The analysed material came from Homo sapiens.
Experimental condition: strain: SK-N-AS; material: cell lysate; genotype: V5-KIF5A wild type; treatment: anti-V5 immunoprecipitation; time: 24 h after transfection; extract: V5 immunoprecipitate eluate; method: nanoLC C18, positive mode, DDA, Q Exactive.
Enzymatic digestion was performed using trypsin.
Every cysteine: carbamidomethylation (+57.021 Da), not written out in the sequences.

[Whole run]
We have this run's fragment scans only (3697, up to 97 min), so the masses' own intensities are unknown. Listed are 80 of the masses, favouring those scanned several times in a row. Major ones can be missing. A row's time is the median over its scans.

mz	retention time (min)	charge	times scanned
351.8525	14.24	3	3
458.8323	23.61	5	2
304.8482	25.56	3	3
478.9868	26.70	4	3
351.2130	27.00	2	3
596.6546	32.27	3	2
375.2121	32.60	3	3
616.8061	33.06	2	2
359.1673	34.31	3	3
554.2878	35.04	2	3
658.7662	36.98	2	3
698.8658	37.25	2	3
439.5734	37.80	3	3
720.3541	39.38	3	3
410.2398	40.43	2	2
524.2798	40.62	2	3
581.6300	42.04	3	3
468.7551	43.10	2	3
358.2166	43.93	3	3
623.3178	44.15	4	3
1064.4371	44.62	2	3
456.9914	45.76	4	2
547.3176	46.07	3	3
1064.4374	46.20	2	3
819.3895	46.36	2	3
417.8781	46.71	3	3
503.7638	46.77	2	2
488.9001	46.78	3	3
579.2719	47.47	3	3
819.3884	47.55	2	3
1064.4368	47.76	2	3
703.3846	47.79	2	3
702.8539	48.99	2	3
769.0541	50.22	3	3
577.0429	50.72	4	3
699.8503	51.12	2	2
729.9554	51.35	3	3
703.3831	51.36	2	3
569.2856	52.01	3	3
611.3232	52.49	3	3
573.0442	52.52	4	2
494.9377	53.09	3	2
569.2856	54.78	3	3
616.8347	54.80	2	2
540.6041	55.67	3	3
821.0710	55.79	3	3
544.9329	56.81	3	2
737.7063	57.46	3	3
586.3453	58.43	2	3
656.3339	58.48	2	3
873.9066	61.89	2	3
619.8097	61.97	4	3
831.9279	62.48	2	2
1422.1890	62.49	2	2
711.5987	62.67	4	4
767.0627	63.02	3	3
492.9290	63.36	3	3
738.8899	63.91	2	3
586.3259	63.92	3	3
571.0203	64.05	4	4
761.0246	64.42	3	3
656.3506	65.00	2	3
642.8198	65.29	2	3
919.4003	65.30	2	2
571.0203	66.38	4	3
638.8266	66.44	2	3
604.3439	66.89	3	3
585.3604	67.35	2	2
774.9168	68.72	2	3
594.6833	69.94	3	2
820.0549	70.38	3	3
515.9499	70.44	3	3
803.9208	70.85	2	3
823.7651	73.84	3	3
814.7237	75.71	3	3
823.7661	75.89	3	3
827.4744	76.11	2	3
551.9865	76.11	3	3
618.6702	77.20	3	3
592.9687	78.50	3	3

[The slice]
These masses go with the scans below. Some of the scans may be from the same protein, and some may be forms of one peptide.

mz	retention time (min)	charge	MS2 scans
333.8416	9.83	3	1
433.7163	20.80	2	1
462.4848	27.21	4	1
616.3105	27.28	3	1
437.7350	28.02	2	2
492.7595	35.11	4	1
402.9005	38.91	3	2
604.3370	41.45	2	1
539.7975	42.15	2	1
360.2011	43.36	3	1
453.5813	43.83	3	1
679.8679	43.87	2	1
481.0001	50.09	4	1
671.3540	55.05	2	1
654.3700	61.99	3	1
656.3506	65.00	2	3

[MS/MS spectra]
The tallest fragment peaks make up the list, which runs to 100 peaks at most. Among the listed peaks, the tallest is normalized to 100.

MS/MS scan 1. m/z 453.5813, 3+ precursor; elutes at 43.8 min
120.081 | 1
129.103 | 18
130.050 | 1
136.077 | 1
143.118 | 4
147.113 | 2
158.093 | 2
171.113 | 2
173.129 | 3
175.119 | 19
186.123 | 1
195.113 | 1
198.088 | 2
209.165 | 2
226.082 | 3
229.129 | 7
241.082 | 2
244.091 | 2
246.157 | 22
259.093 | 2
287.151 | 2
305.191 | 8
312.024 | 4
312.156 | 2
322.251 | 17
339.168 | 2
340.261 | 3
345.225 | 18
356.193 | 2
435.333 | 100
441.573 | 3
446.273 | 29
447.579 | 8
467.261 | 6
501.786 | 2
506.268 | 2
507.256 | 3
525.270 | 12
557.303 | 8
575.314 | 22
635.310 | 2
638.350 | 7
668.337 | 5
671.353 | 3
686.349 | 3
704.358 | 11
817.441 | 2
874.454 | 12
Marked peaks: y1 +R = 175.119; y2 +A = 246.157; y3 +V = 345.225; y4 +T = 446.273; y5 +E = 575.314; y6 +E = 704.358; y7 +L = 817.441; y8 +G = 874.454; y9++ +K = 501.786; b2 +QD = 244.091; y1-NH3 = 158.093; y2-NH3 = 229.129; y6-H2O = 686.349; b2-H2O = 226.082; b3-H2O = 339.168; b4-H2O = 467.261; b5-NH3 = 525.270; b6-NH3 = 638.350; p-H2O+++ = 447.579; internal-GL-CO = 143.118; internal-GL = 171.113; internal-KG = 186.123; internal-EE-H2O = 241.082; internal-EE = 259.093
Match: QDLKGLEETVAR 99%
From: Kinesin heavy chain isoform 5A (KIF5A, Q12840)

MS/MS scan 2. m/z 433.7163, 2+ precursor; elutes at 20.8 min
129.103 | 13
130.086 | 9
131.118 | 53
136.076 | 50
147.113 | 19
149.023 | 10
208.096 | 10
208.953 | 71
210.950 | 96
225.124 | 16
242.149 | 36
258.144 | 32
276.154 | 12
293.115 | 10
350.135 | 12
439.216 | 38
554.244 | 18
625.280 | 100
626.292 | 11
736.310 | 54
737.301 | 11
Marked peaks: y1 +K = 147.113; y2 +E = 276.154; y3 +Y = 439.216; y4 +D = 554.244; y5 +A = 625.280; b2 +LQ = 242.149; y1-H2O = 129.103; y1-NH3 = 130.086; y2-H2O = 258.144; y6-NH3 = 736.310; b2-NH3 = 225.124; internal-ADY = 350.135; imm(Y) = 136.076
Match: LQADYEK 99%
From: Kinesin heavy chain isoform 5A (KIF5A, Q12840)

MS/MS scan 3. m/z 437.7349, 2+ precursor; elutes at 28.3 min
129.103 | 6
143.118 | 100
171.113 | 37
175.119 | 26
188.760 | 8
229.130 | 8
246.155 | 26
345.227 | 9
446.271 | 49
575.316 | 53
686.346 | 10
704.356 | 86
Relative to scan 1, the neutral mass is about 484.27 Da lighter. Shared peaks include that scan's y1, y2, y3, y4, y5 and y6.
Marked peaks: y1 +R = 175.119; y2 +A = 246.155; y3 +V = 345.227; y4 +T = 446.271; y5 +E = 575.316; y6 +E = 704.356; b2 +GL = 171.113; y2-NH3 = 229.130; y6-H2O = 686.346; a2 = 143.118
Match: GLEETVAR 99%
From: Kinesin heavy chain isoform 5A (KIF5A, Q12840)

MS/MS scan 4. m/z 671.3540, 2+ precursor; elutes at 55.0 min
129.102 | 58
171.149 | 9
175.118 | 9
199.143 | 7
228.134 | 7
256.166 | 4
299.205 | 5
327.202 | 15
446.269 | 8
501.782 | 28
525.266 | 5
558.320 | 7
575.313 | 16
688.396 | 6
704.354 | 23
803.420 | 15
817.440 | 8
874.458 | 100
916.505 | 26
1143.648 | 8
Against scan 1, the neutral mass is about 17.03 Da lighter. The peaks in common include scan 1's y1, y4, y5, y6, y7, y8 and y9++.
Marked peaks: y1 +R = 175.118; y4 +TVA = 446.269; y5 +E = 575.313; y6 +E = 704.354; y7 +L = 817.440; y8 +G = 874.458; y9++ +K = 501.782; y10++ +L = 558.320; b5 = 525.266; internal-LKG = 299.205
Match: (-17.03)-QDLKGLEETVAR 99%
From: Kinesin heavy chain isoform 5A (KIF5A, Q12840)

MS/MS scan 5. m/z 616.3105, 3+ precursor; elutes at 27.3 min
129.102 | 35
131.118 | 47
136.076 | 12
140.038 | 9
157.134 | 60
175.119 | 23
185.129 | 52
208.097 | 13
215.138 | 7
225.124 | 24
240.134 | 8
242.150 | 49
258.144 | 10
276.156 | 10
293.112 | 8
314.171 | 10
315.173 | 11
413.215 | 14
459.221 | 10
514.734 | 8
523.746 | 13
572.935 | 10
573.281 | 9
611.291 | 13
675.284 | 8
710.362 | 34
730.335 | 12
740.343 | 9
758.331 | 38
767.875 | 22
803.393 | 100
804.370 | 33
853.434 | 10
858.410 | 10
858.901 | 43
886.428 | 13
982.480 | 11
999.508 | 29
Marked peaks: y2 +EK = 276.156; y3 +H = 413.215; y6 +SEE = 758.331; y7 +K = 886.428; y8 +L = 999.508; y11++ +YEK = 710.362; y12++ +D = 767.875; y13++ +A = 803.393; b2 +LQ = 242.150; y1-H2O = 129.102; y2-H2O = 258.144; y8-NH3 = 982.480; y14-H2O++ = 858.410; y14-NH3++ = 858.901; b2-NH3 = 225.124; internal-YE = 293.112; imm(Y) = 136.076
Match: LQADYEKLKSEEHEK 99%
From: Kinesin heavy chain isoform 5A (KIF5A, Q12840)

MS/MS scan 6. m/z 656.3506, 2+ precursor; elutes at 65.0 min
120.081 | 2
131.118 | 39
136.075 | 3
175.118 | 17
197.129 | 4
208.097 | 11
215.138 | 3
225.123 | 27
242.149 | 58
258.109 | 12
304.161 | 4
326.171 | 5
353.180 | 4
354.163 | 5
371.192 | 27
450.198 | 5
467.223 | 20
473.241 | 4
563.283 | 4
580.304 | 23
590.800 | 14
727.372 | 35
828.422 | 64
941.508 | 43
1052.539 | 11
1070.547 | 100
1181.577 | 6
Marked peaks: y1 +R = 175.118; y2 +E = 304.161; y3 +Y = 467.223; y4 +L = 580.304; y5 +F = 727.372; y6 +T = 828.422; y7 +L = 941.508; y8 +E = 1070.547; b2 +LQ = 242.149; b3 +E = 371.192; y3-NH3 = 450.198; y4-NH3 = 563.283; y8-H2O = 1052.539; y9-NH3 = 1181.577; y9-H2O++ = 590.800; b2-NH3 = 225.123; b3-H2O = 353.180; b3-NH3 = 354.163; internal-LT-H2O = 197.129; internal-LT = 215.138; internal-QE = 258.109; imm(F) = 120.081; imm(Y) = 136.075
Match: LQELTFLYER 99%
From: Kinesin heavy chain isoform 5A (KIF5A, Q12840)

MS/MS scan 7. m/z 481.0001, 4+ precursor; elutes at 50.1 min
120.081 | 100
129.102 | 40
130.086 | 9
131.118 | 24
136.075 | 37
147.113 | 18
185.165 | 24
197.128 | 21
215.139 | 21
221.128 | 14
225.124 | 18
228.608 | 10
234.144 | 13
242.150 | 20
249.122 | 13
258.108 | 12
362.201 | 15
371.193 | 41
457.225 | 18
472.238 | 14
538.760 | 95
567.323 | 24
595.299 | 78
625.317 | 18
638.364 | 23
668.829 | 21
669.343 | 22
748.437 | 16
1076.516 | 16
Compared with scan 6, the neutral mass is about 609.28 Da heavier. Recurring here: scan 6's b2 and b3. Moved by the same mass: that scan's y3 to 1076.516 (y8 here).
Marked peaks: y1 +K = 147.113; y2 +S = 234.144; y3 +Q = 362.201; y7++ = 457.225; y8 +Y = 1076.516; y8++ = 538.760; y9++ +L = 595.299; y10++ +F = 668.829; b2 +LQ = 242.150; b3 +E = 371.193; y1-H2O = 129.102; y1-NH3 = 130.086; b2-NH3 = 225.124; b5-H2O = 567.323; internal-LT-H2O = 197.128; internal-LT = 215.139; internal-TF-CO = 221.128; internal-TF = 249.122; internal-QE = 258.108; internal-QELT = 472.238; imm(F) = 120.081; imm(Y) = 136.075
Match: LQELTFLYERHEQSK 99%
From: Kinesin heavy chain isoform 5A (KIF5A, Q12840)

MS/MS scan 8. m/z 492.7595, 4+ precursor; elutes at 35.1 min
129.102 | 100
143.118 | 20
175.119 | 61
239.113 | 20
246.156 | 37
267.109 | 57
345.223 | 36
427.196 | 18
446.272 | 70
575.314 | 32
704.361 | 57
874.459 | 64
Against scan 1, the neutral mass is about 609.29 Da heavier. Shared peaks include scan 1's y1, y2, y3, y4, y5, y6 and y8.
Marked peaks: y1 +R = 175.119; y2 +A = 246.156; y3 +V = 345.223; y4 +T = 446.272; y5 +E = 575.314; y6 +E = 704.361; y8 +GL = 874.459; b2 +HE = 267.109; b7++ = 427.196; a2 = 239.113
Match: HEQSKQDLKGLEETVAR 99%
From: Kinesin heavy chain isoform 5A (KIF5A, Q12840)

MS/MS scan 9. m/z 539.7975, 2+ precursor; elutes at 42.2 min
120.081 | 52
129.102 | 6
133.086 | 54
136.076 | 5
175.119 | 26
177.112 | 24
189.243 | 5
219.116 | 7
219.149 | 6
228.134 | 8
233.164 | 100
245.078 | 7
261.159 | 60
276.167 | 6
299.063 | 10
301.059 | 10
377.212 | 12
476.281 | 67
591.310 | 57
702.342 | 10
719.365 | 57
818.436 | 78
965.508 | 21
Marked peaks: y1 +R = 175.119; y2 +T = 276.167; y3 +T = 377.212; y4 +V = 476.281; y5 +D = 591.310; y6 +Q = 719.365; y7 +V = 818.436; y8 +F = 965.508; b2 +LF = 261.159; y6-NH3 = 702.342; a2 = 233.164; internal-VQ = 228.134; imm(F) = 120.081
Match: LFVQDVTTR 99%
From: Kinesin heavy chain isoform 5A (KIF5A, Q12840)

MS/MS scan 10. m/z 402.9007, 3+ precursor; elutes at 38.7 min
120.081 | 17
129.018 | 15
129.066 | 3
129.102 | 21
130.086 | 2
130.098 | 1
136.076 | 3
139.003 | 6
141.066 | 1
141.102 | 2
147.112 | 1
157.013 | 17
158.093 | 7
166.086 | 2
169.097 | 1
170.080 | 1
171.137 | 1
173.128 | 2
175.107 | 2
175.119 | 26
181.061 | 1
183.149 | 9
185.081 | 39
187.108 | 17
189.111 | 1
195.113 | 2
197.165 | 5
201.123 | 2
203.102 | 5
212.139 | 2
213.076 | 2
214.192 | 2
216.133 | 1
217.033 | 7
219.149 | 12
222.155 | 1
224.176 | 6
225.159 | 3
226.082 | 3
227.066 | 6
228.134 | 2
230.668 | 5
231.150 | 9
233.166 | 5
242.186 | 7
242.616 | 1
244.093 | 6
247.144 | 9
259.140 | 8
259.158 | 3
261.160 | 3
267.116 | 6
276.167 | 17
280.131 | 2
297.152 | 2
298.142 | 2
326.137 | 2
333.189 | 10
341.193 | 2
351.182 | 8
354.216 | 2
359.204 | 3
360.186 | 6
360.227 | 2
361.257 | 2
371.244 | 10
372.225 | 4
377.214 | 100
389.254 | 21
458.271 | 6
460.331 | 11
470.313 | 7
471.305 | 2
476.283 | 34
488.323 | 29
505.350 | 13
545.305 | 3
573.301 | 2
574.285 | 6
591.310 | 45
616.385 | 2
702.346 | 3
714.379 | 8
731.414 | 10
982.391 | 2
Compared with scan 9, the neutral mass is about 128.10 Da heavier. Shared peaks include that scan's y1, y2, y3, y4 and y5. Moved by the same mass: that scan's b2 to 389.254 (b3 here).
Marked peaks: y1 +R = 175.119; y2 +T = 276.167; y3 +T = 377.214; y3++ = 189.111; y4 +V = 476.283; y5 +D = 591.310; y6++ +Q = 360.186; b2 +KL = 242.186; b3 +F = 389.254; b4 +V = 488.323; b5 +Q = 616.385; b6 +D = 731.414; y1-NH3 = 158.093; y2-NH3 = 259.140; y3-H2O = 359.204; y4-H2O = 458.271; y5-H2O = 573.301; y5-NH3 = 574.285; y6-NH3 = 702.346; y6-H2O++ = 351.182; b2-H2O = 224.176; b2-NH3 = 225.159; b3-H2O = 371.244; b3-NH3 = 372.225; b4-H2O = 470.313; b6-NH3 = 714.379; a2 = 214.192; a3 = 361.257; a4 = 460.331; internal-VT-CO = 173.128; internal-TT-CO = 175.107; internal-VT = 201.123; internal-TT = 203.102; internal-FV-CO = 219.149; internal-VQ = 228.134; internal-LF-CO = 233.166; internal-QD = 244.093; internal-FV = 247.144; internal-LF = 261.160; internal-LFV = 360.227; imm(F) = 120.081
Match: KLFVQDVTTR 99%
From: Kinesin heavy chain isoform 5A (KIF5A, Q12840)

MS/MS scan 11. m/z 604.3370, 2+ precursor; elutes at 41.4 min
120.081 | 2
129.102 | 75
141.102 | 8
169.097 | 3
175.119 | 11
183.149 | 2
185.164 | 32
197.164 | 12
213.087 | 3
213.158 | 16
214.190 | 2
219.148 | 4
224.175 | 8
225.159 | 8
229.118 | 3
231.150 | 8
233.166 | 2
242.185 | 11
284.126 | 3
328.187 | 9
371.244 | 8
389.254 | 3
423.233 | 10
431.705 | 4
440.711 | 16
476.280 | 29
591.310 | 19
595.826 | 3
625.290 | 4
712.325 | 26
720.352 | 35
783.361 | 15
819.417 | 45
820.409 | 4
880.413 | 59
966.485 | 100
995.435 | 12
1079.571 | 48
Relative to scan 10, this peptide measures about 0.98 Da heavier. The peaks in common include scan 10's b2, b3, y1, y4 and y5.
Marked peaks: y1 +R = 175.119; y4 +VTT = 476.280; y5 +D = 591.310; y6 +Q(+0.98) = 720.352; y7 +V = 819.417; y8 +F = 966.485; y9 +L = 1079.571; b2 +KL = 242.185; b3 +F = 389.254; b2-H2O = 224.175; b2-NH3 = 225.159; b3-H2O = 371.244; a2 = 214.190; p-NH3++ = 595.826; internal-VQ(+0.98) = 229.118; imm(F) = 120.081
Match: KLFVQ(+0.98)DVTTR 99%
From: Kinesin heavy chain isoform 5A (KIF5A, Q12840)

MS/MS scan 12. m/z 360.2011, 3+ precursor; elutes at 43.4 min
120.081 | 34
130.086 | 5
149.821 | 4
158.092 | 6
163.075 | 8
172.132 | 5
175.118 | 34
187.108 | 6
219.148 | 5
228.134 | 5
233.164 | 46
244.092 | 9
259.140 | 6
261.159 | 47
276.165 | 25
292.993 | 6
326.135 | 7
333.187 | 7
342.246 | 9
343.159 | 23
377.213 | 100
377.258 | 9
The same neutral mass as scan 9, at another charge. Shared peaks include scan 9's b2, y1, y2 and y3.
Marked peaks: y1 +R = 175.118; y2 +T = 276.165; y3 +T = 377.213; b2 +LF = 261.159; y1-NH3 = 158.092; y2-NH3 = 259.140; a2 = 233.164; internal-VQ = 228.134; internal-QD = 244.092; internal-VQD = 343.159; imm(F) = 120.081
Match: LFVQDVTTR 95%
From: Kinesin heavy chain isoform 5A (KIF5A, Q12840)

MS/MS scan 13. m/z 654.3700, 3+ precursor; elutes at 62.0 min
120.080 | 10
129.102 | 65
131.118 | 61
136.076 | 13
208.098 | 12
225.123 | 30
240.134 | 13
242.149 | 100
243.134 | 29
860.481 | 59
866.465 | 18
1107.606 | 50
Marked peaks: y7 = 866.465; y9 +LQ = 1107.606; y14++ = 860.481; b2 +LQ = 242.149; y1-H2O = 129.102; b2-NH3 = 225.123; internal-LE = 243.134; imm(Y) = 136.076
Match: LQLELEKLQADYEKLK 60%
From: Kinesin heavy chain isoform 5A (KIF5A, Q12840), if the peptide is right

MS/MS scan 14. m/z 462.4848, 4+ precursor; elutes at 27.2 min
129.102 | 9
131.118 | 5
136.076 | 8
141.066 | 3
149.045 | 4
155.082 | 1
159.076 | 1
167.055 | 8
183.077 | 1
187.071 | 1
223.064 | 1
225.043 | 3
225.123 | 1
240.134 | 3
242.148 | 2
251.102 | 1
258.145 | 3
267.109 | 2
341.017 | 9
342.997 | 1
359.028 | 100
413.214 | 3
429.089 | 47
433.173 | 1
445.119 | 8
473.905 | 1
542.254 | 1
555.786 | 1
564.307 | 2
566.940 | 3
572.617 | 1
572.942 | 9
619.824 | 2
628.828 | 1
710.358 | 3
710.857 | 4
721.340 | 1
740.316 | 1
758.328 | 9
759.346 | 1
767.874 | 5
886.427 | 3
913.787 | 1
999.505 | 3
Same neutral mass as scan 5, at another charge and at about the same time. Shared peaks include that scan's b2, y3, y6, y7, y8, y11++ and y12++.
Marked peaks: y3 +HEK = 413.214; y4 +E = 542.254; y6 +SE = 758.328; y7 +K = 886.427; y8 +L = 999.505; y9++ +K = 564.307; y10++ +E = 628.828; y11++ +Y = 710.358; y11+++ = 473.905; y12++ +D = 767.874; b2 +LQ = 242.148; y1-H2O = 129.102; y2-H2O = 258.145; y6-H2O = 740.316; y9-NH3++ = 555.786; y10-H2O++ = 619.824; y12-NH3++ = 759.346; b2-NH3 = 225.123; imm(Y) = 136.076; y11++ isotope = 710.857
Match: LQADYEKLKSEEHEK 99%
From: Kinesin heavy chain isoform 5A (KIF5A, Q12840)

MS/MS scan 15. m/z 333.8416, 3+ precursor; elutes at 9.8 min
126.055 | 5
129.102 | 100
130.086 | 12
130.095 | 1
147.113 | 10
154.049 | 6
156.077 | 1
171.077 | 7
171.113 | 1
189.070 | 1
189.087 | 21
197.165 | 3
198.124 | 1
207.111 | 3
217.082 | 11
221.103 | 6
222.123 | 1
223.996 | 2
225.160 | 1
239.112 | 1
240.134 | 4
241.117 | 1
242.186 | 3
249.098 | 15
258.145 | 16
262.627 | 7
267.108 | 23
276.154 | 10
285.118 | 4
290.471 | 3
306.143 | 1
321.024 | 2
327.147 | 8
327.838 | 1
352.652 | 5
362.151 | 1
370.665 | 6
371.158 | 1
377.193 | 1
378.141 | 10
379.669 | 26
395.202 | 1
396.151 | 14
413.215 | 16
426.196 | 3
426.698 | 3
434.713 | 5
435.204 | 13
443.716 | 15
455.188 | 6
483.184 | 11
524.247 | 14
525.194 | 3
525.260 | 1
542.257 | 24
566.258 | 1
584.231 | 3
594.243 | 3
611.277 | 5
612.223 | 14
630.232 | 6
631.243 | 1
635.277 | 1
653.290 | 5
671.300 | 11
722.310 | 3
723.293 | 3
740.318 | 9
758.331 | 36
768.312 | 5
Relative to scan 5, this peptide measures about 847.41 Da lighter. The peaks in common include scan 5's y2, y3 and y6.
Marked peaks: y1 +K = 147.113; y2 +E = 276.154; y3 +H = 413.215; y3++ = 207.111; y4 +E = 542.257; y5 +E = 671.300; y6 +S = 758.331; y6++ = 379.669; y7++ +K = 443.716; b2 +LK = 242.186; y1-H2O = 129.102; y1-NH3 = 130.086; y2-H2O = 258.145; y3-H2O = 395.202; y4-H2O = 524.247; y4-H2O++ = 262.627; y5-H2O = 653.290; y5-H2O++ = 327.147; y6-H2O = 740.318; y6-H2O++ = 370.665; y6-NH3++ = 371.158; y7-H2O++ = 434.713; y7-NH3++ = 435.204; b2-NH3 = 225.160; p-H2O+++ = 327.838; internal-SE-CO = 189.087; internal-SE = 217.082; internal-EH-CO = 239.112; internal-EH-H2O = 249.098; internal-EH = 267.108; internal-EEH-H2O = 378.141; internal-EEH = 396.151; internal-SEEH = 483.184; internal-EEHE = 525.194
Match: LKSEEHEK 99%
From: Kinesin heavy chain isoform 5A (KIF5A, Q12840)

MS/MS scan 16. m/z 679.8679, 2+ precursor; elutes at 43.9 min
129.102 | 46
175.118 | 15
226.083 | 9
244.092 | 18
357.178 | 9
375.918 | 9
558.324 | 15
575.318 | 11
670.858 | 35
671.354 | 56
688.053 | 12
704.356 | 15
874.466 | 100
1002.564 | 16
The same neutral mass as scan 1, in a different charge state and at about the same time. The peaks in common include that scan's b2, y1, y5, y6 and y8.
Marked peaks: y1 +R = 175.118; y5 = 575.318; y6 +E = 704.356; y8 +GL = 874.466; y9 +K = 1002.564; y10++ +L = 558.324; b2 +QD = 244.092; b3 +L = 357.178; b2-H2O = 226.083; p-H2O++ = 670.858; p-NH3++ = 671.354
Match: QDLKGLEETVAR 99%
From: Kinesin heavy chain isoform 5A (KIF5A, Q12840)

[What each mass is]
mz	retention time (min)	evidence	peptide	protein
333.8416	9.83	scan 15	LKSEEHEK	KIF5A
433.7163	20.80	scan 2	LQADYEK	KIF5A
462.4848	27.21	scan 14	LQADYEKLKSEEHEK	KIF5A
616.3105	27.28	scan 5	LQADYEKLKSEEHEK	KIF5A
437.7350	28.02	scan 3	GLEETVAR	KIF5A
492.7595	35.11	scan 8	HEQSKQDLKGLEETVAR	KIF5A
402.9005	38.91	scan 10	KLFVQDVTTR	KIF5A
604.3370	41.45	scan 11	KLFVQ(+0.98)DVTTR	KIF5A
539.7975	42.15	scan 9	LFVQDVTTR	KIF5A
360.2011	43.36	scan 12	LFVQDVTTR	KIF5A
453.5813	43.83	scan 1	QDLKGLEETVAR	KIF5A
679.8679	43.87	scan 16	QDLKGLEETVAR	KIF5A
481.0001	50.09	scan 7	LQELTFLYERHEQSK	KIF5A
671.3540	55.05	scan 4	(-17.03)-QDLKGLEETVAR	KIF5A
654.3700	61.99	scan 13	LQLELEKLQADYEKLK (uncertain)	KIF5A, if the peptide is right
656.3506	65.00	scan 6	LQELTFLYER	KIF5A

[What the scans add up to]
- Scans 1, 2, 3, 4, 5, 6, 7, 8, 9, 10, 11, 12, 14, 15 and 16: 10 peptides of Kinesin heavy chain isoform 5A (KIF5A, Q12840). These scans cover residues 745-759, 763-789 and 799-808 of its 1032 residues. Scan 13 may belong here too.